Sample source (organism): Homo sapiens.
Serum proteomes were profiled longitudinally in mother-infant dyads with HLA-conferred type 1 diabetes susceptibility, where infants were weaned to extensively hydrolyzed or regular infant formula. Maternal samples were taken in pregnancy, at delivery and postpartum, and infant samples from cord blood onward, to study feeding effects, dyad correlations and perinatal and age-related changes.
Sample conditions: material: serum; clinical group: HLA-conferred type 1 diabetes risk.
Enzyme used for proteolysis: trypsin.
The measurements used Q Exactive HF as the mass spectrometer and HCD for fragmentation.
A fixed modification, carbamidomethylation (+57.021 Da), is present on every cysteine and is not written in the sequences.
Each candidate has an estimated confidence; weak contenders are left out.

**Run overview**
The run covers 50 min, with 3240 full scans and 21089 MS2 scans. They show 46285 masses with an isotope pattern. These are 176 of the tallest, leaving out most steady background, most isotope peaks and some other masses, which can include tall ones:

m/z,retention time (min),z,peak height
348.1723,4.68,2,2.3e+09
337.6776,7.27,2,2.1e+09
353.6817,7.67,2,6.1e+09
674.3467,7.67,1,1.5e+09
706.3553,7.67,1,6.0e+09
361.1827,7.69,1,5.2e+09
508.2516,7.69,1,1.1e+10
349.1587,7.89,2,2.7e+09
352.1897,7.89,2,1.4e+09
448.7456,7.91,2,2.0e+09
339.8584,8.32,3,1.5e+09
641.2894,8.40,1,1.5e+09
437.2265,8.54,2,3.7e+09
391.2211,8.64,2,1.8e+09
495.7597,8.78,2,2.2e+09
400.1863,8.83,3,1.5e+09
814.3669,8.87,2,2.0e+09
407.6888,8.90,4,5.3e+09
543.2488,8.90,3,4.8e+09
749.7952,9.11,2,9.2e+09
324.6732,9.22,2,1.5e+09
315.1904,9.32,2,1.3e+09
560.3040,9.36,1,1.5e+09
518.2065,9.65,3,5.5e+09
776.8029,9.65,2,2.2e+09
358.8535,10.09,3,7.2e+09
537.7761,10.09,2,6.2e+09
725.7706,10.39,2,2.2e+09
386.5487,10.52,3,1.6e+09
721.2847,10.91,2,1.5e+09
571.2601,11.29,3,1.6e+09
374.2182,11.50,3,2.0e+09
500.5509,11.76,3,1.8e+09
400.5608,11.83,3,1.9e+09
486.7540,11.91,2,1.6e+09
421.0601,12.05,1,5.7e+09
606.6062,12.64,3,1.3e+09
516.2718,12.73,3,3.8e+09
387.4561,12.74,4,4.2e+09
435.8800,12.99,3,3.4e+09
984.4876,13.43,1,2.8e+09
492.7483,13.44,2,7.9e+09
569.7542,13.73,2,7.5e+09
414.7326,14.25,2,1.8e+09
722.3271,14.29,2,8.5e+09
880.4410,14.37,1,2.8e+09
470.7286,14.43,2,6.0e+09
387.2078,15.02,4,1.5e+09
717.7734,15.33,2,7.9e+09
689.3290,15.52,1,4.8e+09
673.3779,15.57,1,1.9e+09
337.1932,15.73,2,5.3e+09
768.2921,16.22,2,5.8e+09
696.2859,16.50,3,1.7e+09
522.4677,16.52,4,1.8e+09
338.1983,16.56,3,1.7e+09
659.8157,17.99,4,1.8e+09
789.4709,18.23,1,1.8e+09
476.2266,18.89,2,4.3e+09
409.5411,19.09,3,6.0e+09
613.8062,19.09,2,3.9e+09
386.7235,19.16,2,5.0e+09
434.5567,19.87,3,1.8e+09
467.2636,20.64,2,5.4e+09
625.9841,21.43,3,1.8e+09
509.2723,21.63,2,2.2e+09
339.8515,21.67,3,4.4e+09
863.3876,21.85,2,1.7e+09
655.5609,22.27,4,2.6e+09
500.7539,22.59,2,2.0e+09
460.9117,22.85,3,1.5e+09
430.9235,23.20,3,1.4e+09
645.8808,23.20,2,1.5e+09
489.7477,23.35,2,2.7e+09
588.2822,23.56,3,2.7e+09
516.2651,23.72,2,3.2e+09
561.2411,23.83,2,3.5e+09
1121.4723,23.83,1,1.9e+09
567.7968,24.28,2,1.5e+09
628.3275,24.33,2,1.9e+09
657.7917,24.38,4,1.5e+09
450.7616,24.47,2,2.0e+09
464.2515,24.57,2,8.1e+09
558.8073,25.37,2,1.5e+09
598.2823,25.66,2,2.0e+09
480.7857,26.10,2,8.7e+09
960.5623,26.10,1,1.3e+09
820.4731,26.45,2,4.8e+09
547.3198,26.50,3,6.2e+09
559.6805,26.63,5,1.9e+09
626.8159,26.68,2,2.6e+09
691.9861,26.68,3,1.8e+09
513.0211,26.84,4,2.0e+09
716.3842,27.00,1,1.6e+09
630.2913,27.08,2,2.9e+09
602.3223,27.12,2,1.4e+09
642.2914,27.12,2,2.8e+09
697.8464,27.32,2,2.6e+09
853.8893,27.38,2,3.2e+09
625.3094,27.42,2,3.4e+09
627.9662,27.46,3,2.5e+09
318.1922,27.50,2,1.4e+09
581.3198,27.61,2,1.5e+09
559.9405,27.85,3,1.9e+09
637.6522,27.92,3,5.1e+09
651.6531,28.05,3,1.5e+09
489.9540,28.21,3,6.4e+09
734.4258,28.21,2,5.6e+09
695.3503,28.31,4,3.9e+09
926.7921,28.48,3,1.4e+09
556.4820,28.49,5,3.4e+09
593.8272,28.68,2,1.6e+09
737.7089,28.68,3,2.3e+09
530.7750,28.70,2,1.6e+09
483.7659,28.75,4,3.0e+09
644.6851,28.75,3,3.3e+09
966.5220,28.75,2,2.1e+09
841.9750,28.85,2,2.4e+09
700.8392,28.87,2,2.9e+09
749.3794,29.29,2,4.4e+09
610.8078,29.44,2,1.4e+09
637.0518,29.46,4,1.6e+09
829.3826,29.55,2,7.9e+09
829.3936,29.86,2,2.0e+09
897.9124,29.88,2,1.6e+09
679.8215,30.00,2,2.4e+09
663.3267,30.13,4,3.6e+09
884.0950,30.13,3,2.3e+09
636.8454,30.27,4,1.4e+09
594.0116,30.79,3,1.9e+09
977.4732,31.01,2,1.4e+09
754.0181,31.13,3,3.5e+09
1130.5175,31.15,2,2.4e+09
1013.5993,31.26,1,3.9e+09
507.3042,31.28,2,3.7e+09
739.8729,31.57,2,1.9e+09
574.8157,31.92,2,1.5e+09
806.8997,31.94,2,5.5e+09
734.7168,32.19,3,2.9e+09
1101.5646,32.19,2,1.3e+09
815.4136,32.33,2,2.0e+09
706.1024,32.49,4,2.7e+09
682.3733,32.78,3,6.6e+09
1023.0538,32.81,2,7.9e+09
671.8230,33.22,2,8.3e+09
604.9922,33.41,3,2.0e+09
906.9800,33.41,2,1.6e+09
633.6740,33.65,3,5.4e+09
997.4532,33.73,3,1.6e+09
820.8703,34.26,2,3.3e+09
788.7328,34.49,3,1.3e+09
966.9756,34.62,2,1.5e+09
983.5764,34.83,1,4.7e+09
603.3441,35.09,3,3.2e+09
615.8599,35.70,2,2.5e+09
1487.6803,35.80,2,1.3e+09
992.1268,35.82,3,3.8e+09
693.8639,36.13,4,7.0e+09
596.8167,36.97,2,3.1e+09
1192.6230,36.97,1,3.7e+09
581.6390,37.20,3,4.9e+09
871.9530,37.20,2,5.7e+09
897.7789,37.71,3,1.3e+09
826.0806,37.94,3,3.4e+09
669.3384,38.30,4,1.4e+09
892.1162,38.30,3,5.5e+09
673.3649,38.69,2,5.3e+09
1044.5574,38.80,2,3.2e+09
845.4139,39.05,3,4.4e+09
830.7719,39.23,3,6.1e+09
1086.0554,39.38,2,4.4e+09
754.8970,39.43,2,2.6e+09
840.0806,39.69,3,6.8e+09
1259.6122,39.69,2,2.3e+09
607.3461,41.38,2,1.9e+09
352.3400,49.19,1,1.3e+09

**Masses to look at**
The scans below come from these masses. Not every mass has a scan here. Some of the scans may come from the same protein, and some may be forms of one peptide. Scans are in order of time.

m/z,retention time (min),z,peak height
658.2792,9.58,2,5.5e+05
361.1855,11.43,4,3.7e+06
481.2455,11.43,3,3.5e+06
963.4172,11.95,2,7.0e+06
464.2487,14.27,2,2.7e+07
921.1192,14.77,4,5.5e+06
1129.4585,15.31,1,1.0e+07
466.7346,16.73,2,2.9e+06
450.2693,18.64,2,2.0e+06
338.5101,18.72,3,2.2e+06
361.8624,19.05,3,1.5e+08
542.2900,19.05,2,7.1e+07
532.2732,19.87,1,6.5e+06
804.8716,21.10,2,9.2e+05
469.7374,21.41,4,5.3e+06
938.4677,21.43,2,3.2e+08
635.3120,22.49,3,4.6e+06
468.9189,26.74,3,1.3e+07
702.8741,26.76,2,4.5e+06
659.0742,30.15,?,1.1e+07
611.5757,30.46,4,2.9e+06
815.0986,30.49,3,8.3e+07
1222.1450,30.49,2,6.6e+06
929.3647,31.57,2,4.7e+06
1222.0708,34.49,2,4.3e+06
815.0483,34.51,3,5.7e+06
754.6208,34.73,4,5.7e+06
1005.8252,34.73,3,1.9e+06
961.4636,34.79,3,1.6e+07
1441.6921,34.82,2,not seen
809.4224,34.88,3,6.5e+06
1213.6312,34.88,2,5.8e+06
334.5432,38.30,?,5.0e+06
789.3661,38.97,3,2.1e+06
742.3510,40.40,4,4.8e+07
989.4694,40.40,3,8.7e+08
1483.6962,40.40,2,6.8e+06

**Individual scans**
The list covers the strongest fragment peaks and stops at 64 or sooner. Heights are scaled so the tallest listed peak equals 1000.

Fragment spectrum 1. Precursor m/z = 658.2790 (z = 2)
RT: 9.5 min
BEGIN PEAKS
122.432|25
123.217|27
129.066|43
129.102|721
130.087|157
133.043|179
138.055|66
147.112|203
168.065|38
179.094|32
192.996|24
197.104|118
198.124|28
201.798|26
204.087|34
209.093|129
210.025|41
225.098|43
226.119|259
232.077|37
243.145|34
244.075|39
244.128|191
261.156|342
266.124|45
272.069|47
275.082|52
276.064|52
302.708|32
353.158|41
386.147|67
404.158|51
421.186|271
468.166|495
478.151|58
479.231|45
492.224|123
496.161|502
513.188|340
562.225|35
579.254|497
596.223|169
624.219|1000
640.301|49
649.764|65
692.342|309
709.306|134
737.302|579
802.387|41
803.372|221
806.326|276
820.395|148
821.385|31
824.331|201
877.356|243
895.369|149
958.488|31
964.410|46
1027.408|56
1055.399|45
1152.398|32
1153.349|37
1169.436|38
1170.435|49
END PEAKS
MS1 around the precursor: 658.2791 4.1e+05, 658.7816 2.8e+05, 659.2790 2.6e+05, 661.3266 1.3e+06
Candidates, best first:
- (-17.03)-QCSHQISACNK: secure, 99%
Protein: Coagulation factor XI (F11, P03951)
Ion assignments:
m/z 129.102: y_1-H2O
m/z 130.087: y_1-NH3
m/z 133.043: Imm-C(cam)
m/z 147.112: y_1
m/z 197.104: int(SH-CO)
m/z 225.098: int(SH)
m/z 232.077: int(AC)
m/z 243.145: y_2-H2O
m/z 244.075: a_2
m/z 244.128: y_2-NH3
m/z 261.156: y_2
m/z 266.124: int(HQ)
m/z 272.069: b_2
m/z 275.082: int(CN)
m/z 353.158: int(SHQ)
m/z 404.158: y_3-NH3
m/z 421.186: y_3
m/z 468.166: a_4
m/z 478.151: b_4-H2O
m/z 479.231: y_8^2+
m/z 492.224: y_4
m/z 496.161: b_4
m/z 513.188: int(CSHQ)
m/z 562.225: y_5-NH3
m/z 579.254: y_5
m/z 596.223: a_5
m/z 624.219: b_5
m/z 649.764: prec-NH3^2+
m/z 692.342: y_6
m/z 709.306: a_6
m/z 737.302: b_6
m/z 802.387: y_7-H2O
m/z 803.372: y_7-NH3
m/z 806.326: b_7-H2O
m/z 820.395: y_7
m/z 824.331: b_7
m/z 877.356: b_8-H2O
m/z 895.369: b_8
m/z 1027.408: a_9
m/z 1055.399: b_9
m/z 1169.436: b_10
m/z 1170.435: b_10 isotope

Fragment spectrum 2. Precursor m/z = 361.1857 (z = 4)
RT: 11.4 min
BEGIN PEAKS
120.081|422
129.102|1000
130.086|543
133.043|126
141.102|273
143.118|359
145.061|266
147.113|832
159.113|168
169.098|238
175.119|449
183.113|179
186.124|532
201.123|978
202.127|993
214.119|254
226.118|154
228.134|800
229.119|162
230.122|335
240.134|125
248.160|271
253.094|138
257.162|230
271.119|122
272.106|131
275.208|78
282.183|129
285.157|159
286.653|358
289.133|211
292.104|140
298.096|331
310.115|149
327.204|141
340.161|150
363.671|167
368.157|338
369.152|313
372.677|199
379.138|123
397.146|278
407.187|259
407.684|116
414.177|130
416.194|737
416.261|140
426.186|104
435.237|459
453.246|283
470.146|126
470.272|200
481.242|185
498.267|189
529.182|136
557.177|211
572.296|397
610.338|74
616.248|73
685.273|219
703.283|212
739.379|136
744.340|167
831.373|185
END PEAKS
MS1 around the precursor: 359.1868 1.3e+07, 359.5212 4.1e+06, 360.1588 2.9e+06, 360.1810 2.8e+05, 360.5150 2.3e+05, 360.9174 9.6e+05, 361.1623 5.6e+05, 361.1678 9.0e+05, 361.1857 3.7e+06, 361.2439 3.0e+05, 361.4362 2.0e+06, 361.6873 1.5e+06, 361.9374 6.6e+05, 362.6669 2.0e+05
Candidates, best first:
- INVGGGLSGDHCKK: secure, 99%
Protein: Complement component C8 alpha chain (C8A, P07357)
Ion assignments:
m/z 129.102: y_1-H2O
m/z 130.086: y_1-NH3
m/z 133.043: Imm-C(cam)
m/z 147.113: y_1
m/z 214.119: int(VGG)
m/z 228.134: b_2
m/z 275.208: y_2
m/z 285.157: int(GGGL)
m/z 286.653: y_4^2+
m/z 310.115: int(GDH)
m/z 327.204: b_3
m/z 363.671: y_6-H2O^2+
m/z 372.677: y_6^2+
m/z 397.146: int(SGDH)
m/z 407.187: y_7-H2O^2+
m/z 407.684: y_7-NH3^2+
m/z 416.194: y_7^2+
m/z 435.237: y_3
m/z 470.146: int(GDHC)
m/z 470.272: a_6
m/z 481.242: b_6-NH3
m/z 498.267: b_6
m/z 572.296: y_4
m/z 744.340: y_6
m/z 831.373: y_7

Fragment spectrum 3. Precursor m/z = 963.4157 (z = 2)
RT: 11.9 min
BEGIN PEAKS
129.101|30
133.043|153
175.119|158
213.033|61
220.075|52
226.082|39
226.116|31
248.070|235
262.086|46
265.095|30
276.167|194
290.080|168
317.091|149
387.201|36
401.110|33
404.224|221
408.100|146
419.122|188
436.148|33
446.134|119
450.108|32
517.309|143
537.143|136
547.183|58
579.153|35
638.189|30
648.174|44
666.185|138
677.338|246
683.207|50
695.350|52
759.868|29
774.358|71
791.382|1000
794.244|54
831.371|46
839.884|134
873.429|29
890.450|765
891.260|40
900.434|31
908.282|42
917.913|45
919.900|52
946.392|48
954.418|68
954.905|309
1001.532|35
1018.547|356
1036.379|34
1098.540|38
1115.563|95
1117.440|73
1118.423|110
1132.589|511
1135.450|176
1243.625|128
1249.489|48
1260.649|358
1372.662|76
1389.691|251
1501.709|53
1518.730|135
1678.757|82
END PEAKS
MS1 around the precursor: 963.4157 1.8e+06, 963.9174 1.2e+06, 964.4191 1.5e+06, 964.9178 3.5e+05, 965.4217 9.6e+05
Candidates, best first:
- SCCEEQNKVNCLQTR: secure, 99%
Protein: Afamin (AFM, P43652)
Ion assignments:
m/z 133.043: Imm-C(cam)
m/z 175.119: y_1
m/z 220.075: a_2
m/z 248.070: b_2
m/z 262.086: int(CE-CO)
m/z 276.167: y_2
m/z 290.080: int(CE)
m/z 387.201: y_3-NH3
m/z 401.110: int(CEE-H2O)
m/z 404.224: y_3
m/z 408.100: b_3
m/z 419.122: int(CEE)
m/z 450.108: int(CCE)
m/z 517.309: y_4
m/z 537.143: b_4
m/z 547.183: int(CEEQ)
m/z 579.153: int(CCEE)
m/z 638.189: a_5
m/z 648.174: b_5-H2O
m/z 666.185: b_5
m/z 677.338: y_5
m/z 695.350: y_11^2+
m/z 759.868: y_12^2+
m/z 774.358: y_6-NH3
m/z 791.382: y_6
m/z 794.244: b_6
m/z 831.371: y_13-NH3^2+
m/z 839.884: y_13^2+
m/z 873.429: y_7-NH3
m/z 890.450: y_7
m/z 891.260: b_7-NH3
m/z 908.282: b_7
m/z 919.900: y_14^2+
m/z 954.418: prec-H2O^2+
m/z 954.905: prec-NH3^2+
m/z 1018.547: y_8
m/z 1036.379: b_8
m/z 1115.563: y_9-NH3
m/z 1117.440: b_9-H2O
m/z 1118.423: b_9-NH3
m/z 1132.589: y_9
m/z 1135.450: b_9
m/z 1243.625: y_10-NH3
m/z 1249.489: b_10
m/z 1260.649: y_10
m/z 1372.662: y_11-NH3
m/z 1389.691: y_11
m/z 1501.709: y_12-NH3
m/z 1518.730: y_12
m/z 1678.757: y_13

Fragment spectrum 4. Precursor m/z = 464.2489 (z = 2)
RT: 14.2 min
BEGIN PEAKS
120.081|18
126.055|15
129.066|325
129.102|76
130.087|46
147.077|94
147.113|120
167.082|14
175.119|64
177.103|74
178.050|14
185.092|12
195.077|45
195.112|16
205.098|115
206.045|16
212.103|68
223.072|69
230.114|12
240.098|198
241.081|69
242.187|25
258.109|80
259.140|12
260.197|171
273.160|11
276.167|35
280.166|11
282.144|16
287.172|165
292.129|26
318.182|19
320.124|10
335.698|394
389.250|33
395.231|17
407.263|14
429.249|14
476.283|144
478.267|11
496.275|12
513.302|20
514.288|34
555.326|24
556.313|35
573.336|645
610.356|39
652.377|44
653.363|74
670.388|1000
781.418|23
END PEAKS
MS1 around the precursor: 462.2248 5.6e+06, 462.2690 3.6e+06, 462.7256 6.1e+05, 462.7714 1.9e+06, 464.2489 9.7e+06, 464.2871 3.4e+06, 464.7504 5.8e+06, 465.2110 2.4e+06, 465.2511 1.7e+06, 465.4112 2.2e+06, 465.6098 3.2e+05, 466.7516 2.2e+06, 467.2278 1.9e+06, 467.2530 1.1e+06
Candidates, best first:
- EQPPSLTR: secure, 99%
Protein: Coagulation factor XII (F12, P00748)
Ion assignments:
m/z 167.082: int(PS-H2O)
m/z 175.119: y_1
m/z 185.092: int(PS)
m/z 195.112: int(PP)
m/z 230.114: a_2
m/z 240.098: b_2-H2O
m/z 241.081: b_2-NH3
m/z 258.109: b_2
m/z 259.140: y_2-NH3
m/z 276.167: y_2
m/z 282.144: int(PPS)
m/z 287.172: y_5^2+
m/z 335.698: y_6^2+
m/z 389.250: y_3
m/z 395.231: int(PPSL)
m/z 476.283: y_4
m/z 496.275: int(PPSLT)
m/z 555.326: y_5-H2O
m/z 556.313: y_5-NH3
m/z 573.336: y_5
m/z 652.377: y_6-H2O
m/z 653.363: y_6-NH3
m/z 670.388: y_6
m/z 781.418: y_7-NH3

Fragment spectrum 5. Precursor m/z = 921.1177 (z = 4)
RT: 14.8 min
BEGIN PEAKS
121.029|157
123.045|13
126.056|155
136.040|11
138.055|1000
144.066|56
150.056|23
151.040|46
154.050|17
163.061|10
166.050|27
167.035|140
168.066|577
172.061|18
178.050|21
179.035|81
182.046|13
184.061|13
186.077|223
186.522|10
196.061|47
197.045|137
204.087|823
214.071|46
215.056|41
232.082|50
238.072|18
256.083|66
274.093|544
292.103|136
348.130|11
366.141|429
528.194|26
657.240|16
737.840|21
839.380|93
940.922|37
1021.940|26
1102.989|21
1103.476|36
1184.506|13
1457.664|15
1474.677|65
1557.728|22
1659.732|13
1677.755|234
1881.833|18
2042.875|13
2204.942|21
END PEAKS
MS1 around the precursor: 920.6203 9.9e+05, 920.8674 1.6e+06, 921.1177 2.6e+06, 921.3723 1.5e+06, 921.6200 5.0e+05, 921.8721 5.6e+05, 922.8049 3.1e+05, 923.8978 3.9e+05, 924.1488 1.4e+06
Candidates, best first: none found

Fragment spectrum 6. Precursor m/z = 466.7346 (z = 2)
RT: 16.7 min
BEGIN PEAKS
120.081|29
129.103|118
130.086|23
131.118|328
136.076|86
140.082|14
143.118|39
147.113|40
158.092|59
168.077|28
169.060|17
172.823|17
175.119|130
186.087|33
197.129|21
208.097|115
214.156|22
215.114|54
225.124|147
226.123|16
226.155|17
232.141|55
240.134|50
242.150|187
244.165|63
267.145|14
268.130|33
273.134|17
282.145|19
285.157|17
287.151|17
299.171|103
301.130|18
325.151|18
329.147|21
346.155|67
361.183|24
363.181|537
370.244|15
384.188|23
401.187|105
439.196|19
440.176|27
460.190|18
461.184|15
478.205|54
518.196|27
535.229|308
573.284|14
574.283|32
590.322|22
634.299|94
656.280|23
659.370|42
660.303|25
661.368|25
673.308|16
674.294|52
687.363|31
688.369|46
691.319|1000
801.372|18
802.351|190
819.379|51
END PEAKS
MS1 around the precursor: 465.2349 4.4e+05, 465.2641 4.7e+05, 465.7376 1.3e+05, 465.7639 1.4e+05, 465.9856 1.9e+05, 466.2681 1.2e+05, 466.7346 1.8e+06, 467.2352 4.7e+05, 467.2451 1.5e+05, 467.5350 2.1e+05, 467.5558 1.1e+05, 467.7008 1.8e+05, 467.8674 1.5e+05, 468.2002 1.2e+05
Candidates, best first:
- LQGVGDMGR: secure, 99%
Protein: Serum amyloid A-4 protein (SAA4, P35542)
Ion assignments:
m/z 158.092: y_1-NH3
m/z 175.119: y_1
m/z 186.087: int(QG)
m/z 214.156: a_2
m/z 215.114: y_2-NH3
m/z 225.124: b_2-NH3
m/z 232.141: y_2
m/z 242.150: b_2
m/z 282.145: b_3-NH3
m/z 285.157: int(QGV)
m/z 299.171: b_3
m/z 329.147: int(GVGD)
m/z 346.155: y_3-NH3
m/z 363.181: y_3
m/z 401.187: y_8-H2O^2+
m/z 461.184: y_4-NH3
m/z 478.205: y_4
m/z 535.229: y_5
m/z 634.299: y_6
m/z 673.308: y_7-H2O
m/z 674.294: y_7-NH3
m/z 691.319: y_7
m/z 801.372: y_8-H2O
m/z 802.351: y_8-NH3
m/z 819.379: y_8

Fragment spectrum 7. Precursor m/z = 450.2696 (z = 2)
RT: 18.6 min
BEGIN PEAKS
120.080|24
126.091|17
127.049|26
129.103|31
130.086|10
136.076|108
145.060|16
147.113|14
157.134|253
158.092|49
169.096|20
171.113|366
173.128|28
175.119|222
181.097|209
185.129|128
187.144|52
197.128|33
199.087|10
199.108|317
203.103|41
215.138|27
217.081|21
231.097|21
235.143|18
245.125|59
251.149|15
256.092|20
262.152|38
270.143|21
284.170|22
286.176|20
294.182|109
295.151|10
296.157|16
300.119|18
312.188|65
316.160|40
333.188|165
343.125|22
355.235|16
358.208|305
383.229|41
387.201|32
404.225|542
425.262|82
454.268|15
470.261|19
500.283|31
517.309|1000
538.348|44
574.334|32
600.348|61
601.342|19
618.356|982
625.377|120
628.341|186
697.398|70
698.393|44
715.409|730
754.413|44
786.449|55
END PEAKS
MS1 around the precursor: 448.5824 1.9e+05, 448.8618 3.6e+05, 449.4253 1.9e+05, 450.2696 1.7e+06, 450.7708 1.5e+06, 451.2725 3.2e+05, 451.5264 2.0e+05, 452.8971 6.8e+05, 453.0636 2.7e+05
Candidates, best first:
- LAPTLAASR: secure, 99%
Protein: Complement C4-B (C4B, P0C0L5) (or a close relative)
Ion assignments:
m/z 157.134: a_2
m/z 158.092: y_1-NH3
m/z 169.096: int(AP)
m/z 171.113: int(PT-CO)
m/z 175.119: y_1
m/z 181.097: int(PT-H2O)
m/z 185.129: b_2
m/z 187.144: int(TL-CO)
m/z 197.128: int(TL-H2O)
m/z 199.108: int(PT)
m/z 215.138: int(TL)
m/z 245.125: y_2-NH3
m/z 262.152: y_2
m/z 270.143: int(APT)
m/z 286.176: int(TLA)
m/z 316.160: y_3-NH3
m/z 333.188: y_3
m/z 355.235: a_4
m/z 358.208: y_7^2+
m/z 383.229: b_4
m/z 387.201: y_4-NH3
m/z 404.225: y_4
m/z 454.268: int(PTLAA)
m/z 500.283: y_5-NH3
m/z 517.309: y_5
m/z 600.348: y_6-H2O
m/z 618.356: y_6
m/z 697.398: y_7-H2O
m/z 715.409: y_7
m/z 786.449: y_8

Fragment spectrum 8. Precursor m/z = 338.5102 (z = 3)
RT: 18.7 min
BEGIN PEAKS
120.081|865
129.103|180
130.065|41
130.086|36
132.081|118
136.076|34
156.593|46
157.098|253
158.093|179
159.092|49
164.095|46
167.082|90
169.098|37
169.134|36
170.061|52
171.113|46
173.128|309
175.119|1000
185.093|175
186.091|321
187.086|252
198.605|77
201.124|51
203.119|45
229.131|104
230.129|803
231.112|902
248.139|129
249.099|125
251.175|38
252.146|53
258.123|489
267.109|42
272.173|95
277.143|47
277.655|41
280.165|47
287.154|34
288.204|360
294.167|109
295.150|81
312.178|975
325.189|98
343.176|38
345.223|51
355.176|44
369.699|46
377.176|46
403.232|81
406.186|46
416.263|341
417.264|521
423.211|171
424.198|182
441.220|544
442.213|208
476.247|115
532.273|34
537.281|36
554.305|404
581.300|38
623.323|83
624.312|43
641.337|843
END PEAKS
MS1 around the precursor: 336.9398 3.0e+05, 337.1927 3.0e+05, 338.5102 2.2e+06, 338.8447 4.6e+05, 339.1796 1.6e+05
Candidates, best first:
- QFPSLEHR: secure, 99%
Protein: Coagulation factor XI (F11, P03951)
Ion assignments:
m/z 120.081: Imm-F
m/z 156.593: y_2^2+
m/z 157.098: int(PS-CO)
m/z 158.093: y_1-NH3
m/z 167.082: int(PS-H2O)
m/z 173.128: int(SL-CO)
m/z 175.119: y_1
m/z 185.093: int(PS)
m/z 201.124: int(SL)
m/z 248.139: a_2
m/z 249.099: int(EH-H2O)
m/z 258.123: b_2-H2O
m/z 267.109: int(EH)
m/z 277.655: y_4^2+
m/z 294.167: y_2-H2O
m/z 295.150: y_2-NH3
m/z 312.178: y_2
m/z 355.176: b_3-H2O
m/z 369.699: y_6^2+
m/z 423.211: y_3-H2O
m/z 424.198: y_3-NH3
m/z 441.220: y_3
m/z 442.213: b_4-H2O
m/z 537.281: y_4-NH3
m/z 554.305: y_4
m/z 623.323: y_5-H2O
m/z 624.312: y_5-NH3
m/z 641.337: y_5

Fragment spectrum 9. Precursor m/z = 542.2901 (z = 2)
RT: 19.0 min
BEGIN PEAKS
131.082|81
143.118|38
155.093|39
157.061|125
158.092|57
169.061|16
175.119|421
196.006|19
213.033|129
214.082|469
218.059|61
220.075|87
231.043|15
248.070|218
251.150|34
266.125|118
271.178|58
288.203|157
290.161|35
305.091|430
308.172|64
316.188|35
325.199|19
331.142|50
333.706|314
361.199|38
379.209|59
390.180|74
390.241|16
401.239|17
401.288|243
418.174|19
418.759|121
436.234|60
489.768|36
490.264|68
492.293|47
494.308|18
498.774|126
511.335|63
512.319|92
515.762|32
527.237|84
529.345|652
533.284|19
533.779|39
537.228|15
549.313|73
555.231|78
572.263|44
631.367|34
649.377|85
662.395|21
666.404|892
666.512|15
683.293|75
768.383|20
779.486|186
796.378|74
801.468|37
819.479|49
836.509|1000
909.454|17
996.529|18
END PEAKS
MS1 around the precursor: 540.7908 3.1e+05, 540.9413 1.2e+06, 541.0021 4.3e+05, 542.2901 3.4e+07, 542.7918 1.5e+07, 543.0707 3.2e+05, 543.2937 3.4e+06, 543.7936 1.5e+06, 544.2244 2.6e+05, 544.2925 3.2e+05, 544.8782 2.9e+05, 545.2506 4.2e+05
Candidates, best first:
- SCGLHQLLR: secure, 99%
Protein: Complement C4-B (C4B, P0C0L5) (or a close relative)
Ion assignments:
m/z 158.092: y_1-NH3
m/z 175.119: y_1
m/z 218.059: int(CG)
m/z 220.075: a_2
m/z 248.070: b_2
m/z 251.150: int(LH)
m/z 266.125: int(HQ)
m/z 271.178: y_2-NH3
m/z 288.203: y_2
m/z 305.091: b_3
m/z 308.172: int(GLH)
m/z 331.142: int(CGL)
m/z 333.706: y_5^2+
m/z 379.209: int(LHQ)
m/z 390.180: b_7-NH3^2+
m/z 401.288: y_3
m/z 418.174: b_4
m/z 418.759: y_7^2+
m/z 436.234: int(GLHQ)
m/z 490.264: y_8-NH3^2+
m/z 492.293: int(LHQL)
m/z 498.774: y_8^2+
m/z 511.335: y_4-H2O
m/z 512.319: y_4-NH3
m/z 527.237: a_5
m/z 529.345: y_4
m/z 533.284: prec-H2O^2+
m/z 533.779: prec-NH3^2+
m/z 537.228: b_5-H2O
m/z 555.231: b_5
m/z 649.377: y_5-NH3
m/z 666.404: y_5
m/z 683.293: b_6
m/z 768.383: a_7
m/z 779.486: y_6
m/z 796.378: b_7
m/z 819.479: y_7-NH3
m/z 836.509: y_7
m/z 909.454: b_8

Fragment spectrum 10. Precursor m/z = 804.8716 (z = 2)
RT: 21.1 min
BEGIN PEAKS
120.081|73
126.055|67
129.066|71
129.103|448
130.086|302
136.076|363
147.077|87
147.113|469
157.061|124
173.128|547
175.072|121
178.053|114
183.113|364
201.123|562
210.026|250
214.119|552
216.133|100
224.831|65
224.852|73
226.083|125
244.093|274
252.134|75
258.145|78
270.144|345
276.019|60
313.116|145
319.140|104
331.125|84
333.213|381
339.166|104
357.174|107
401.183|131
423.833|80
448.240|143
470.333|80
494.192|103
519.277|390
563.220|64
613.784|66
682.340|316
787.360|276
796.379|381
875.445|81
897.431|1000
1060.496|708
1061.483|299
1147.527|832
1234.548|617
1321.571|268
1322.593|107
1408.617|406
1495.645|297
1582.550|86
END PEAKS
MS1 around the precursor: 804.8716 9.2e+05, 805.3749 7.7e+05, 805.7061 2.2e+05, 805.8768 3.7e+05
Candidates, best first:
- ISSSSSYTNYADSVK: secure, 99%
Protein: Immunoglobulin heavy variable 3-11 (IGHV3-11, P01762)
Ion assignments:
m/z 129.103: y_1-H2O
m/z 130.086: y_1-NH3
m/z 136.076: Imm-Y
m/z 147.077: int(SS-CO)
m/z 147.113: y_1
m/z 157.061: int(SS-H2O)
m/z 173.128: a_2
m/z 175.072: int(SS)
m/z 183.113: b_2-H2O
m/z 201.123: b_2
m/z 270.144: b_3-H2O
m/z 333.213: y_3
m/z 357.174: b_4-H2O
m/z 448.240: y_4
m/z 519.277: y_5
m/z 682.340: y_6
m/z 796.379: y_7
m/z 897.431: y_8
m/z 1060.496: y_9
m/z 1147.527: y_10
m/z 1234.548: y_11
m/z 1408.617: y_13
m/z 1495.645: y_14

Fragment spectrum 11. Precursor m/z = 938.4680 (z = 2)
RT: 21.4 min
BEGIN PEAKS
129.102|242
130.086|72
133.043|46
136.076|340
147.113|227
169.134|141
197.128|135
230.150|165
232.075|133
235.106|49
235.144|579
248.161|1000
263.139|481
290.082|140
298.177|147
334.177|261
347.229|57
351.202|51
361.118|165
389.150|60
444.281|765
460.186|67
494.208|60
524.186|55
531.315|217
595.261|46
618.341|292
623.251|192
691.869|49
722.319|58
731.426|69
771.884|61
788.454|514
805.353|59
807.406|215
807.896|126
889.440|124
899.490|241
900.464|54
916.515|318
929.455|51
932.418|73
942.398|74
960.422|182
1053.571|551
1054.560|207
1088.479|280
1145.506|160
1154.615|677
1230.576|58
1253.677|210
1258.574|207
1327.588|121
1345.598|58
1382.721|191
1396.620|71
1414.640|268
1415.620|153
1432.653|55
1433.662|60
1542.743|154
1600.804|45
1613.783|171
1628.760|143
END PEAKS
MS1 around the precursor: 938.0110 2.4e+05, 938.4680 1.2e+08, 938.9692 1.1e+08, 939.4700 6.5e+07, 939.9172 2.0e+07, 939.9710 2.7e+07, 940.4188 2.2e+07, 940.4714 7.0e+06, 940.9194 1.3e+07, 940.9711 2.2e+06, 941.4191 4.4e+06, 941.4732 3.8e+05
Candidates, best first:
- VYACEVTHQGLSSPVTK: secure, 99%
Protein: Immunoglobulin kappa light chain (P0DOX7) (or a close relative)
Ion assignments:
m/z 129.102: y_1-H2O
m/z 130.086: y_1-NH3
m/z 133.043: Imm-C(cam)
m/z 136.076: Imm-Y
m/z 147.113: y_1
m/z 169.134: int(PV-CO)
m/z 197.128: int(PV)
m/z 230.150: y_2-H2O
m/z 232.075: int(AC)
m/z 235.106: int(YA)
m/z 235.144: a_2
m/z 248.161: y_2
m/z 263.139: b_2
m/z 290.082: int(CE)
m/z 298.177: int(PVT)
m/z 334.177: b_3
m/z 347.229: y_3
m/z 361.118: int(ACE)
m/z 389.150: int(CEV)
m/z 444.281: y_4
m/z 460.186: int(ACEV)
m/z 494.208: b_4
m/z 531.315: y_5
m/z 618.341: y_6
m/z 623.251: b_5
m/z 691.869: y_13^2+
m/z 722.319: b_6
m/z 731.426: y_7
m/z 771.884: y_14^2+
m/z 788.454: y_8
m/z 805.353: b_7-H2O
m/z 807.406: y_15^2+
m/z 899.490: y_9-NH3
m/z 916.515: y_9
m/z 929.455: prec-H2O^2+
m/z 960.422: b_8
m/z 1053.571: y_10
m/z 1088.479: b_9
m/z 1145.506: b_10
m/z 1154.615: y_11
m/z 1253.677: y_12
m/z 1258.574: b_11
m/z 1382.721: y_13
m/z 1414.640: b_13-H2O
m/z 1415.620: b_13-NH3
m/z 1432.653: b_13
m/z 1433.662: b_13 isotope
m/z 1542.743: y_14
m/z 1613.783: y_15
m/z 1628.760: b_15

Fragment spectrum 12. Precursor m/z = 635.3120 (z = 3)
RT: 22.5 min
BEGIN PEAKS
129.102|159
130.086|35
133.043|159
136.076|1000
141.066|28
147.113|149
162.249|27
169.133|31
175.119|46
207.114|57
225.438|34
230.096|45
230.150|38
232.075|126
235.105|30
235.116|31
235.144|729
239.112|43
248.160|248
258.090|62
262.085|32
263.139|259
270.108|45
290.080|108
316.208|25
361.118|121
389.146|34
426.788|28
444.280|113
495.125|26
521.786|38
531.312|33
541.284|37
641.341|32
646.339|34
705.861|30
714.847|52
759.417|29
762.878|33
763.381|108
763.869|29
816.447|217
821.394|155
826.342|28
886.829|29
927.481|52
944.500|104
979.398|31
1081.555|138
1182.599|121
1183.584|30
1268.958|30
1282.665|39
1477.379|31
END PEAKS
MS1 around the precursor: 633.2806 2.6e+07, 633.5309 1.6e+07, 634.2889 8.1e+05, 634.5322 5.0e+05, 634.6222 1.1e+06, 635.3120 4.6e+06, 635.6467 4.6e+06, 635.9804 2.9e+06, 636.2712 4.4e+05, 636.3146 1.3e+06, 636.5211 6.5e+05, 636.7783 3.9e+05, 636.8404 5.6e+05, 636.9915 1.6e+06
Relative to scan 11, this peptide measures about 27.99 Da heavier. Recurring here: scan 11's b_2, y_1, y_2, y_4 and y_5. Moved by the same mass: that scan's y_6 to 646.339, y_7 to 759.417, y_8 to 816.447, y_9 to 944.500, y_10 to 1081.555.
Candidates, best first:
- VYACEVTHQGLS(+27.99)SPVTK: probable, 85%
Protein: Immunoglobulin kappa light chain (P0DOX7) (or a close relative)
Ion assignments:
m/z 129.102: y_1-H2O
m/z 130.086: y_1-NH3
m/z 133.043: Imm-C(cam)
m/z 136.076: Imm-Y
m/z 147.113: y_1
m/z 207.114: int(YA-CO)
m/z 230.150: y_2-H2O
m/z 232.075: int(AC)
m/z 235.105: int(YA)
m/z 235.144: a_2
m/z 239.112: int(TH)
m/z 248.160: y_2
m/z 262.085: int(CE-CO)
m/z 263.139: b_2
m/z 290.080: int(CE)
m/z 361.118: int(ACE)
m/z 389.146: int(CEV)
m/z 444.280: y_4
m/z 531.312: y_5
m/z 541.284: y_10^2+
m/z 641.341: y_12^2+
m/z 646.339: y_6
m/z 705.861: y_13^2+
m/z 759.417: y_7
m/z 816.447: y_8
m/z 821.394: y_15^2+
m/z 927.481: y_9-NH3
m/z 944.500: y_9
m/z 1081.555: y_10
m/z 1182.599: y_11

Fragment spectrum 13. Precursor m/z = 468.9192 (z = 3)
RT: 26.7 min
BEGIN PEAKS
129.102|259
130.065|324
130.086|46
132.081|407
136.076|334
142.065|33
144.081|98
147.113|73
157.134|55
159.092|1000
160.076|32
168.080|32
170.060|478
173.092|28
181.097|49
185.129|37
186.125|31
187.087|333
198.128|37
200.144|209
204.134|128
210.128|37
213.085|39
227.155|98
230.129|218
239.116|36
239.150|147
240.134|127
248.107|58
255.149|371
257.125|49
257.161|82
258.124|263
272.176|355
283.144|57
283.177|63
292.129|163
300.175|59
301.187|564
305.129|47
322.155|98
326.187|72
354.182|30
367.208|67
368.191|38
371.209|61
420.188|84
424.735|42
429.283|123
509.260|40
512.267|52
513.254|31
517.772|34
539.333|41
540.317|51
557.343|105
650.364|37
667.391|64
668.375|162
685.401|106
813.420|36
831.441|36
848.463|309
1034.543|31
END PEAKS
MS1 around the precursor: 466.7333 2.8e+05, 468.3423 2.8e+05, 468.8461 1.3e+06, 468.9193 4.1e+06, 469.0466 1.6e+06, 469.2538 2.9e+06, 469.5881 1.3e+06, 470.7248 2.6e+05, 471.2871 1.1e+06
Candidates, best first:
- WLAWYQQKPGK: secure, 99%
Protein: Immunoglobulin kappa light chain (P0DOX7) (or a close relative)
Ion assignments:
m/z 129.102: y_1-H2O
m/z 130.086: y_1-NH3
m/z 136.076: Imm-Y
m/z 147.113: y_1
m/z 157.134: int(LA-CO)
m/z 159.092: Imm-W
m/z 185.129: int(LA)
m/z 186.125: y_2-H2O
m/z 204.134: y_2
m/z 230.129: int(AW-CO)
m/z 257.125: int(QQ)
m/z 257.161: int(QK)
m/z 258.124: int(AW)
m/z 272.176: a_2
m/z 283.177: y_3-H2O
m/z 292.129: int(YQ)
m/z 300.175: b_2
m/z 301.187: y_3
m/z 371.209: b_3
m/z 420.188: int(YQQ)
m/z 424.735: y_7^2+
m/z 429.283: y_4
m/z 509.260: y_8-NH3^2+
m/z 517.772: y_8^2+
m/z 540.317: y_5-NH3
m/z 557.343: y_5
m/z 668.375: y_6-NH3
m/z 685.401: y_6
m/z 831.441: y_7-NH3
m/z 848.463: y_7
m/z 1034.543: y_8

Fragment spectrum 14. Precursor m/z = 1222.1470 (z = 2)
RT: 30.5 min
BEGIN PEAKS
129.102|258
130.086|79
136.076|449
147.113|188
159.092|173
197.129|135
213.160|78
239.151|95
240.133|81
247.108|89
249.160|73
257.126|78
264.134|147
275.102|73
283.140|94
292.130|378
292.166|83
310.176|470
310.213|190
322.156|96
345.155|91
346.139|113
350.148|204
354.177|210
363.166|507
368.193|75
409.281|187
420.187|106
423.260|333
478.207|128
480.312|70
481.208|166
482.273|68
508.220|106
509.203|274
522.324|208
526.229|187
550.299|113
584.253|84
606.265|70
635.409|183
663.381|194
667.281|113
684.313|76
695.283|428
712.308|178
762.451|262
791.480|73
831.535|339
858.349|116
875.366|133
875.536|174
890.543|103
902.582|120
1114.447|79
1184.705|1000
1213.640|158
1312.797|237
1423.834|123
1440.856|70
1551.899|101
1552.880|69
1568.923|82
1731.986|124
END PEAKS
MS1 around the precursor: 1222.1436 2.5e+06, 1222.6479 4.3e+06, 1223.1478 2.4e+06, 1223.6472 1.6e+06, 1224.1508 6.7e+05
Candidates, best first:
- QYAYWYQQKPGQAPVLVIYK: secure, 99%
Protein: Immunoglobulin lambda variable 3-25 (IGLV3-25, P01717)
Ion assignments:
m/z 129.102: y_1-H2O
m/z 130.086: y_1-NH3
m/z 136.076: Imm-Y
m/z 147.113: y_1
m/z 159.092: Imm-W
m/z 197.129: int(PV)
m/z 213.160: int(VL)
m/z 257.126: int(QQ)
m/z 264.134: a_2
m/z 275.102: b_2-NH3
m/z 283.140: int(PGQ)
m/z 292.130: b_2
m/z 292.166: y_2-H2O
m/z 310.176: y_2
m/z 310.213: int(PVL)
m/z 322.156: int(YW-CO)
m/z 345.155: b_3-H2O
m/z 346.139: b_3-NH3
m/z 350.148: int(YW)
m/z 354.177: int(PGQA)
m/z 363.166: b_3
m/z 409.281: int(PVLV)
m/z 420.187: int(YQQ)
m/z 423.260: y_3
m/z 478.207: int(WYQ)
m/z 482.273: int(QQKP)
m/z 508.220: b_4-H2O
m/z 509.203: b_4-NH3
m/z 522.324: y_4
m/z 526.229: b_4
m/z 550.299: int(PGQAPV)
m/z 584.253: int(YAYW)
m/z 606.265: int(WYQQ)
m/z 635.409: y_5
m/z 684.313: a_5
m/z 695.283: b_5-NH3
m/z 712.308: b_5
m/z 831.535: y_7
m/z 858.349: b_6-NH3
m/z 875.366: b_6
m/z 1184.705: y_11
m/z 1213.640: prec-NH3^2+
m/z 1312.797: y_12
m/z 1423.834: y_13-NH3
m/z 1440.856: y_13
m/z 1551.899: y_14-NH3
m/z 1568.923: y_14
m/z 1731.986: y_15

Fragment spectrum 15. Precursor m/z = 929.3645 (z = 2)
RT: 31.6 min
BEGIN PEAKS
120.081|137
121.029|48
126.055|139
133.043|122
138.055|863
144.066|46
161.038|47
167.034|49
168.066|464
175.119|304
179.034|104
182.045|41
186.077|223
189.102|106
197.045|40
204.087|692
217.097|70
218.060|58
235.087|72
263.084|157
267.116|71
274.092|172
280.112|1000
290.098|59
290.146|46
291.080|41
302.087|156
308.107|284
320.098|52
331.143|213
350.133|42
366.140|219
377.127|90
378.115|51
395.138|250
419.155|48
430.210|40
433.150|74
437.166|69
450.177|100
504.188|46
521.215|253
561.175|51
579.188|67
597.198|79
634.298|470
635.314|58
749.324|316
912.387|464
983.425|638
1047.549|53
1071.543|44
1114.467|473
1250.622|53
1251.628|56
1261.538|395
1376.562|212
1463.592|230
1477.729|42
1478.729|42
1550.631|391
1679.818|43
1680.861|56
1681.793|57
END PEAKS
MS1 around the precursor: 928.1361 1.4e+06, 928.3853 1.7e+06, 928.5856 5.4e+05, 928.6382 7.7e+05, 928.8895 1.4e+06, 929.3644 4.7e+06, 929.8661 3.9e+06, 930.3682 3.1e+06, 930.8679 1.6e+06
Candidates, best first:
- CFSSDFMAYDIACDR: secure, 99%
Protein: Attractin (ATRN, O75882)
Ion assignments:
m/z 120.081: Imm-F
m/z 133.043: a_1
m/z 175.119: y_1
m/z 280.112: a_2
m/z 290.098: b_2-H2O
m/z 290.146: y_2
m/z 308.107: b_2
m/z 350.133: int(SDF)
m/z 377.127: b_3-H2O
m/z 395.138: b_3
m/z 433.150: y_3-NH3
m/z 437.166: int(FSSD)
m/z 450.177: y_3
m/z 504.188: y_4-NH3
m/z 521.215: y_4
m/z 579.188: b_5-H2O
m/z 597.198: b_5
m/z 634.298: y_5
m/z 749.324: y_6
m/z 912.387: y_7
m/z 983.425: y_8
m/z 1114.467: y_9
m/z 1261.538: y_10
m/z 1376.562: y_11
m/z 1463.592: y_12
m/z 1550.631: y_13

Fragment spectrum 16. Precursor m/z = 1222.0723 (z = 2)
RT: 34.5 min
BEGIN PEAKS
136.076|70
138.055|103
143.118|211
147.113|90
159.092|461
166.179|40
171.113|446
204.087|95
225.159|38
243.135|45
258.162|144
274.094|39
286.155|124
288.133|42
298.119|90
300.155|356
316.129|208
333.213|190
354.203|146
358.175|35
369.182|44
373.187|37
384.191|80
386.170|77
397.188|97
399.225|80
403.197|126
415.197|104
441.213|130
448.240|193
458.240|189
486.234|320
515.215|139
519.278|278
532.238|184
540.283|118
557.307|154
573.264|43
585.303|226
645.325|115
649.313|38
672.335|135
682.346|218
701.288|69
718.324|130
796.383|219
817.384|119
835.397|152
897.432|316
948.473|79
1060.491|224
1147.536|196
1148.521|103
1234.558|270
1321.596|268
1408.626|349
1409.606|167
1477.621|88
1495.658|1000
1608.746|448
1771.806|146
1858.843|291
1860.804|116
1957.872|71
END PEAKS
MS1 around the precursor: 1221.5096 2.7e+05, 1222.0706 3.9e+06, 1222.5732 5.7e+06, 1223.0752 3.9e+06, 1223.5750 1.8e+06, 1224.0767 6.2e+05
Relative to scan 10, this peptide measures about 834.40 Da heavier. Shared peaks include that scan's y_6, y_7, y_8, y_9, y_10, y_11, y_13 and y_14.
Candidates, best first:
- GLEWVSYISSSSSYTNYADSVK: secure, 99%
Protein: Immunoglobulin heavy variable 3-11 (IGHV3-11, P01762)
Ion assignments:
m/z 136.076: Imm-Y
m/z 143.118: a_2
m/z 147.113: y_1
m/z 159.092: Imm-W
m/z 171.113: b_2
m/z 243.135: int(LE)
m/z 258.162: int(WV-CO)
m/z 286.155: int(WV)
m/z 288.133: int(EW-CO)
m/z 298.119: int(EW-H2O)
m/z 300.155: b_3
m/z 316.129: int(EW)
m/z 333.213: y_3
m/z 373.187: int(WVS)
m/z 397.188: int(EWV-H2O)
m/z 415.197: int(EWV)
m/z 448.240: y_4
m/z 458.240: a_4
m/z 486.234: b_4
m/z 519.278: y_5
m/z 557.307: a_5
m/z 585.303: b_5
m/z 672.335: b_6
m/z 682.346: y_6
m/z 796.383: y_7
m/z 817.384: b_7-H2O
m/z 835.397: b_7
m/z 897.432: y_8
m/z 948.473: b_8
m/z 1060.491: y_9
m/z 1147.536: y_10
m/z 1234.558: y_11
m/z 1321.596: y_12
m/z 1408.626: y_13
m/z 1495.658: y_14
m/z 1608.746: y_15
m/z 1771.806: y_16
m/z 1858.843: y_17

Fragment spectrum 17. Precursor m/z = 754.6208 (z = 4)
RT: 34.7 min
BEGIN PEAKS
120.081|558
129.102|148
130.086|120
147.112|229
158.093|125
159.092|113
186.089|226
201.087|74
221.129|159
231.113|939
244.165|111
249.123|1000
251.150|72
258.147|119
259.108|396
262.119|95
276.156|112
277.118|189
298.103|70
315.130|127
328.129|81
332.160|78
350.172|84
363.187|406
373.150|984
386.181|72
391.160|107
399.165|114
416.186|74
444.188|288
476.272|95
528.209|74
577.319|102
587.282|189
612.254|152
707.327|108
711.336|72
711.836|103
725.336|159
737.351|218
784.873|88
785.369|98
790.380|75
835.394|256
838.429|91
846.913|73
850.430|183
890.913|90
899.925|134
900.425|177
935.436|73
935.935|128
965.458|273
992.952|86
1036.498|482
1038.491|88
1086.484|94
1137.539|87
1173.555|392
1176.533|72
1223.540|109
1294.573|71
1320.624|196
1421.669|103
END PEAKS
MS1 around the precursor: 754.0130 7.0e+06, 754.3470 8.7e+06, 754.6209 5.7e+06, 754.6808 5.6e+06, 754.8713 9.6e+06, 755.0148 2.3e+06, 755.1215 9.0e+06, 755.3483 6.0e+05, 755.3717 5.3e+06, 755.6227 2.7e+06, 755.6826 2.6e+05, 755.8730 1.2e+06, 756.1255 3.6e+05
Candidates, best first:
- HLCGGSIIGNQWILTAAHCFYGVESPK: probable, 90%
Protein: Coagulation factor XI (F11, P03951)
Ion assignments:
m/z 120.081: Imm-F
m/z 129.102: y_1-H2O
m/z 130.086: y_1-NH3
m/z 147.112: y_1
m/z 159.092: Imm-W
m/z 244.165: y_2
m/z 251.150: b_2
m/z 612.254: b_6
m/z 707.327: b_7-H2O
m/z 725.336: b_7
m/z 790.380: y_14^2+
m/z 838.429: b_8
m/z 846.913: y_15^2+
m/z 1036.498: b_19-H2O^2+
m/z 1086.484: y_9
m/z 1137.539: b_11
m/z 1223.540: y_10
m/z 1294.573: y_11
Likely co-fragmented peptide: EFNAETFTFHADICTLSEK, charge 3, m/z 754.01; its peaks: y_2 276.156, b_2 277.118, y_3 363.187, b_3 391.160, y_4 476.272, y_5 577.319, y_6 737.351, y_7 850.430, y_8 965.458, y_10 1173.555, y_11 1320.624, y_12 1421.669

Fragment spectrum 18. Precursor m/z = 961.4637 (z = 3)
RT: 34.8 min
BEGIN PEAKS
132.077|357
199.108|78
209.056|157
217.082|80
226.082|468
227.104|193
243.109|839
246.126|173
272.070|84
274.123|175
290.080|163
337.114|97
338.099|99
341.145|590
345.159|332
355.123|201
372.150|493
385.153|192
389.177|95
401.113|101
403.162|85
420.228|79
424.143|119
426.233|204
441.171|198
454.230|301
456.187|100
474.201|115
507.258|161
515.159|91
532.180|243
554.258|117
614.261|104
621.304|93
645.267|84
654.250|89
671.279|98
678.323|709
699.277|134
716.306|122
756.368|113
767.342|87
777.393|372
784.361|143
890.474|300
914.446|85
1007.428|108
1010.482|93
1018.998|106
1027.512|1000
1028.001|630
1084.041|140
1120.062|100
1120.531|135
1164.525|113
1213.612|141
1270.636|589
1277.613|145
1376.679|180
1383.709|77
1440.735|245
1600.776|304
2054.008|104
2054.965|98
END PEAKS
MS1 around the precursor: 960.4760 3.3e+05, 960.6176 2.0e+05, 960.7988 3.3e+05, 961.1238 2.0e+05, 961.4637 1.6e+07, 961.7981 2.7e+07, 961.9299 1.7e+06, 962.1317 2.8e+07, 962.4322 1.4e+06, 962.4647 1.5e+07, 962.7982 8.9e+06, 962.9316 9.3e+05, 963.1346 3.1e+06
Candidates, best first:
- NQECIALPENICGIGWHLVGNSCLK: secure, 99%
Protein: Attractin (ATRN, O75882)
Ion assignments:
m/z 199.108: int(PE-CO)
m/z 226.082: b_2-NH3
m/z 227.104: int(PE)
m/z 243.109: b_2
m/z 246.126: int(CI-CO)
m/z 272.070: int(EC-H2O)
m/z 274.123: int(CI)
m/z 290.080: int(EC)
m/z 341.145: int(PEN)
m/z 345.159: int(CIA)
m/z 355.123: b_3-NH3
m/z 372.150: b_3
m/z 385.153: int(ECI-H2O)
m/z 403.162: int(ECI)
m/z 420.228: y_3
m/z 454.230: int(LPEN)
m/z 474.201: int(ECIA)
m/z 507.258: y_4
m/z 515.159: b_4-NH3
m/z 532.180: b_4
m/z 614.261: int(PENIC)
m/z 621.304: y_5
m/z 645.267: b_5
m/z 671.279: int(PENICG)
m/z 678.323: y_6
m/z 699.277: b_6-NH3
m/z 716.306: b_6
m/z 777.393: y_7
m/z 890.474: y_8
m/z 914.446: y_16^2+
m/z 1018.998: y_18-NH3^2+
m/z 1027.512: y_18^2+
m/z 1084.041: y_19^2+
m/z 1213.612: y_10
m/z 1270.636: y_11
m/z 1383.709: y_12
m/z 1440.735: y_13
m/z 1600.776: y_14
m/z 2054.008: y_18

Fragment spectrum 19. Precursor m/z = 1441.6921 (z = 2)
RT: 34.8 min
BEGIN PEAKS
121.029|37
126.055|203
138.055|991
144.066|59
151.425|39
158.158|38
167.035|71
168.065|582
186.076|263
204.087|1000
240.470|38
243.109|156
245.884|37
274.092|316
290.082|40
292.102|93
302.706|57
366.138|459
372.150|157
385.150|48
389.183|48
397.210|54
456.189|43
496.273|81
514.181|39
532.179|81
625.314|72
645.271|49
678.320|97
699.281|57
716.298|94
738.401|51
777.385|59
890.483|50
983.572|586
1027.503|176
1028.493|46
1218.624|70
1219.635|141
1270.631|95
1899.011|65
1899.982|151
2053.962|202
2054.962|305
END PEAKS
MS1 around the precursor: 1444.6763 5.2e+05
The same neutral mass as scan 18, at another charge and at about the same time. Shared peaks include that scan's b_4, b_5, b_6, y_6, y_7, y_8, y_11 and y_18^2+.
Candidates, best first:
- NQECIALPENICGIGWHLVGNSCLK: probable, 90%
Protein: Attractin (ATRN, O75882)
Ion assignments:
m/z 243.109: b_2
m/z 372.150: b_3
m/z 514.181: b_4-H2O
m/z 532.179: b_4
m/z 645.271: b_5
m/z 678.320: y_6
m/z 699.281: b_6-NH3
m/z 716.298: b_6
m/z 777.385: y_7
m/z 890.483: y_8
m/z 1027.503: y_18^2+
m/z 1270.631: y_11
m/z 2053.962: y_18
m/z 2054.962: y_18 isotope

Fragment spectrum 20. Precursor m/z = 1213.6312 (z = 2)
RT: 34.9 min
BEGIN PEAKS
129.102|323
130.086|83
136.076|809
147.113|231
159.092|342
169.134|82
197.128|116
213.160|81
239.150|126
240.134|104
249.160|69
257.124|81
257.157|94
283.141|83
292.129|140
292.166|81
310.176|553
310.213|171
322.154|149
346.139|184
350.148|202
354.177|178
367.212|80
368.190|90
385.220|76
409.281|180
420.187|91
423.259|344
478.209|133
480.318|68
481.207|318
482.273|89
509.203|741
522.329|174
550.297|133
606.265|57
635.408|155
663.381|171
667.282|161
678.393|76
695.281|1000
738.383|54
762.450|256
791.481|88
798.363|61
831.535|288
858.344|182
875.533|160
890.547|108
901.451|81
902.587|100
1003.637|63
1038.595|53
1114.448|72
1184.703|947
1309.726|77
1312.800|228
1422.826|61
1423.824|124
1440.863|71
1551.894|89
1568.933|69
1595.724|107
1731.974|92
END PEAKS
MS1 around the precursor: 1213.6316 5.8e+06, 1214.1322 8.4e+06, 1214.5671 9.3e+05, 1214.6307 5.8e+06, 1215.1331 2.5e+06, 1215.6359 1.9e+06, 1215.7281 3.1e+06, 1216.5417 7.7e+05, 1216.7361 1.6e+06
Relative to scan 14, the neutral mass is about 17.03 Da lighter. The peaks in common include that scan's y_3, y_4, y_5, y_7, y_11, y_12, y_13 and y_15. Moved by the same mass: that scan's b_3 to 346.139, b_4 to 509.203, b_5 to 695.281, b_6 to 858.344.
Candidates, best first:
- (-17.03)-QYAYWYQQKPGQAPVLVIYK: secure, 99%
Protein: Immunoglobulin lambda variable 3-25 (IGLV3-25, P01717)
Ion assignments:
m/z 129.102: y_1-H2O
m/z 130.086: y_1-NH3
m/z 136.076: Imm-Y
m/z 147.113: y_1
m/z 159.092: Imm-W
m/z 169.134: int(PV-CO)
m/z 197.128: int(PV)
m/z 213.160: int(VL)
m/z 257.124: int(QQ)
m/z 283.141: int(PGQ)
m/z 292.129: int(YQ)
m/z 292.166: y_2-H2O
m/z 310.176: y_2
m/z 310.213: int(PVL)
m/z 322.154: int(YW-CO)
m/z 346.139: b_3
m/z 350.148: int(YW)
m/z 354.177: int(PGQA)
m/z 385.220: int(QQK)
m/z 409.281: int(PVLV)
m/z 420.187: int(YQQ)
m/z 423.259: y_3
m/z 478.209: int(WYQ)
m/z 481.207: a_4
m/z 482.273: int(QQKP)
m/z 509.203: b_4
m/z 522.329: y_4
m/z 550.297: int(PGQAPV)
m/z 606.265: int(WYQQ)
m/z 635.408: y_5
m/z 667.282: a_5
m/z 695.281: b_5
m/z 798.363: b_13^2+
m/z 831.535: y_7
m/z 858.344: b_6
m/z 1184.703: y_11
m/z 1312.800: y_12
m/z 1423.824: y_13-NH3
m/z 1440.863: y_13
m/z 1551.894: y_14-NH3
m/z 1595.724: b_13
m/z 1731.974: y_15

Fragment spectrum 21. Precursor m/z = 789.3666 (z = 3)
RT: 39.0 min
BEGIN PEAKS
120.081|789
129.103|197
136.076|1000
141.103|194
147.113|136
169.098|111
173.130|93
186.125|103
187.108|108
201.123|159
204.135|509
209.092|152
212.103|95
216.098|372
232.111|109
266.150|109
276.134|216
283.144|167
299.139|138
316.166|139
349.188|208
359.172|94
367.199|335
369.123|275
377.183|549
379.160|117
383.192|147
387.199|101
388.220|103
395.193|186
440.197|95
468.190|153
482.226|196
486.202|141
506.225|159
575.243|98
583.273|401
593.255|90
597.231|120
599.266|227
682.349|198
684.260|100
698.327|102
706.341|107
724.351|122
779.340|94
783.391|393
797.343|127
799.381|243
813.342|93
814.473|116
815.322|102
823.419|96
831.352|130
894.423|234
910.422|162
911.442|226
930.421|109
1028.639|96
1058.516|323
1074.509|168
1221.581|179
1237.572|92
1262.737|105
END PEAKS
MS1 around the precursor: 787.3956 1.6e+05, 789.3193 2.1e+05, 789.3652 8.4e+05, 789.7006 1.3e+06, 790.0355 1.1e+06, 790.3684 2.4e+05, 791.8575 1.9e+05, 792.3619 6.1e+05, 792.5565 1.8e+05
Candidates, best first: no confident match

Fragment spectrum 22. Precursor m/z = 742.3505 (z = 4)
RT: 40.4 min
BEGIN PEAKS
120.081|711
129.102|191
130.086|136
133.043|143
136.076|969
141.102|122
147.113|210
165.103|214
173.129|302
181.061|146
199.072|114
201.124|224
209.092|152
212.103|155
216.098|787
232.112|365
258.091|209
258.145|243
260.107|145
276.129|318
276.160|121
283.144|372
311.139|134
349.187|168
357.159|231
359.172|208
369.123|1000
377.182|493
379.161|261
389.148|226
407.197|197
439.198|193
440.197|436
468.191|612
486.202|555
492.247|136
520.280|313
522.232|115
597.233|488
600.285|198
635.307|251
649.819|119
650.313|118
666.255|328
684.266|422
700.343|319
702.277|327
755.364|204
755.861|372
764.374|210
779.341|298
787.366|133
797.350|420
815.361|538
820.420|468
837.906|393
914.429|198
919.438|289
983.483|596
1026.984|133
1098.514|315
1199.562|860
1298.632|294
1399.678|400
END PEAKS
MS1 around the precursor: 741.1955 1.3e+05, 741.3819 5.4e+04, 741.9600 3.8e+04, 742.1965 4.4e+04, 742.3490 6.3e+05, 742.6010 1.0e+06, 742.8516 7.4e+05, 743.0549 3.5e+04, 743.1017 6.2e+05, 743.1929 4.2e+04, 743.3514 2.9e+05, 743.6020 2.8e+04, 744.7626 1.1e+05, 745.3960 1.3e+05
Candidates, best first:
- EPCVESLVSQYFQTVTDYGKDLMEK: secure, 99%
Protein: Apolipoprotein A-II (APOA2, P02652)
Ion assignments:
m/z 120.081: Imm-F
m/z 129.102: y_1-H2O
m/z 130.086: y_1-NH3
m/z 133.043: Imm-C(cam)
m/z 136.076: Imm-Y
m/z 147.113: y_1
m/z 173.129: int(SL-CO)
m/z 201.124: int(SL)
m/z 209.092: b_2-H2O
m/z 216.098: int(SQ)
m/z 232.112: int(CV-CO)
m/z 258.091: int(PC)
m/z 258.145: y_2-H2O
m/z 260.107: int(CV)
m/z 283.144: int(YF-CO)
m/z 311.139: int(YF)
m/z 349.187: int(YGK)
m/z 357.159: int(PCV)
m/z 359.172: int(FQT-H2O)
m/z 369.123: b_3-H2O
m/z 377.182: int(FQT)
m/z 379.161: int(SQY)
m/z 389.148: int(CVE)
m/z 407.197: y_3
m/z 439.198: int(QYF)
m/z 468.191: b_4-H2O
m/z 486.202: b_4
m/z 492.247: y_8^2+
m/z 520.280: y_4
m/z 597.233: b_5-H2O
m/z 600.285: y_10^2+
m/z 635.307: y_5
m/z 649.819: y_11^2+
m/z 684.266: b_6-H2O
m/z 700.343: y_12^2+
m/z 702.277: b_6
m/z 755.364: y_13-H2O^2+
m/z 755.861: y_13-NH3^2+
m/z 764.374: y_13^2+
m/z 787.366: a_7
m/z 797.350: b_7-H2O
m/z 815.361: b_7
m/z 820.420: y_7
m/z 837.906: y_14^2+
m/z 914.429: b_8
m/z 919.438: y_15^2+
m/z 983.483: y_8
m/z 1026.984: y_17^2+
m/z 1098.514: y_9
m/z 1199.562: y_10
m/z 1298.632: y_11
m/z 1399.678: y_12

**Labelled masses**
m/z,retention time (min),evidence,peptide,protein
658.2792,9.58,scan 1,(-17.03)-QCSHQISACNK,F11
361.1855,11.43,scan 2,INVGGGLSGDHCKK,C8A
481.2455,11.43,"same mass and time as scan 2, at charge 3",INVGGGLSGDHCKK,C8A
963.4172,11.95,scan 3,SCCEEQNKVNCLQTR,AFM
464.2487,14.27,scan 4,EQPPSLTR,F12
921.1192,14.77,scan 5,unlabelled,-
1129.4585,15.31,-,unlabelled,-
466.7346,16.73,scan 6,LQGVGDMGR,SAA4
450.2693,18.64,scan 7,LAPTLAASR,C4B (or a close relative)
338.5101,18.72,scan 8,QFPSLEHR,F11
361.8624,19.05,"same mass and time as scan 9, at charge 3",SCGLHQLLR,C4B (or a close relative)
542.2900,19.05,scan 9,SCGLHQLLR,C4B (or a close relative)
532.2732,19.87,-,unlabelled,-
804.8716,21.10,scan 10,ISSSSSYTNYADSVK,IGHV3-11
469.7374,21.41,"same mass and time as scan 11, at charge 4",VYACEVTHQGLSSPVTK,Immunoglobulin kappa light chain (P0DOX7) (or a close relative)
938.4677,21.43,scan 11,VYACEVTHQGLSSPVTK,Immunoglobulin kappa light chain (P0DOX7) (or a close relative)
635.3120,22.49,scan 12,VYACEVTHQGLS(+27.99)SPVTK,Immunoglobulin kappa light chain (P0DOX7) (or a close relative)
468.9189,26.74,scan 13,WLAWYQQKPGK,Immunoglobulin kappa light chain (P0DOX7) (or a close relative)
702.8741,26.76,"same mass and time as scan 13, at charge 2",WLAWYQQKPGK,Immunoglobulin kappa light chain (P0DOX7) (or a close relative)
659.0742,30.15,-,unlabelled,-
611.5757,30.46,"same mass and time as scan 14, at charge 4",QYAYWYQQKPGQAPVLVIYK,IGLV3-25
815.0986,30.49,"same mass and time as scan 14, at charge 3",QYAYWYQQKPGQAPVLVIYK,IGLV3-25
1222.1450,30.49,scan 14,QYAYWYQQKPGQAPVLVIYK,IGLV3-25
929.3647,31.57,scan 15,CFSSDFMAYDIACDR,ATRN
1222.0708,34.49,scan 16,GLEWVSYISSSSSYTNYADSVK,IGHV3-11
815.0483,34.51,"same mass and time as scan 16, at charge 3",GLEWVSYISSSSSYTNYADSVK,IGHV3-11
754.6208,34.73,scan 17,HLCGGSIIGNQWILTAAHCFYGVESPK,F11
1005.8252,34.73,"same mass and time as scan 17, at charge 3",HLCGGSIIGNQWILTAAHCFYGVESPK,F11
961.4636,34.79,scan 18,NQECIALPENICGIGWHLVGNSCLK,ATRN
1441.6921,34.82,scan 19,NQECIALPENICGIGWHLVGNSCLK,ATRN
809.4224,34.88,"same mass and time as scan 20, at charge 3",(-17.03)-QYAYWYQQKPGQAPVLVIYK,IGLV3-25
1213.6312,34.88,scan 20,(-17.03)-QYAYWYQQKPGQAPVLVIYK,IGLV3-25
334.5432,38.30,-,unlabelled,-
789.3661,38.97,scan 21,unlabelled,-
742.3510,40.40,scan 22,EPCVESLVSQYFQTVTDYGKDLMEK,APOA2
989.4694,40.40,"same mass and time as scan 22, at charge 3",EPCVESLVSQYFQTVTDYGKDLMEK,APOA2
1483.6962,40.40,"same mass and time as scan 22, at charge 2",EPCVESLVSQYFQTVTDYGKDLMEK,APOA2

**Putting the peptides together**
- Scans 1, 8 and 17: 3 peptides of Coagulation factor XI (F11, P03951). These scans cover residues 102-112, 155-162 and 414-440 of its 625 residues.
- Scans 7 and 9: 2 peptides of Complement C4-B (C4B, P0C0L5). These scans cover residues 96-104 and 1018-1026 of its 1744 residues. Each could also come from a close relative.
- Scans 10 and 16: 2 peptides of Immunoglobulin heavy variable 3-11 (IGHV3-11, P01762). These scans cover residues 63-84 of its 117 residues.
- Scans 11, 12 and 13: 2 peptides of Immunoglobulin kappa light chain (P0DOX7). These scans cover residues 32-42 and 191-207 of its 214 residues. Each could also come from a close relative.
- Scans 15, 18 and 19: 2 peptides of Attractin (ATRN, O75882). These scans cover residues 585-599 and 777-801 of its 1429 residues.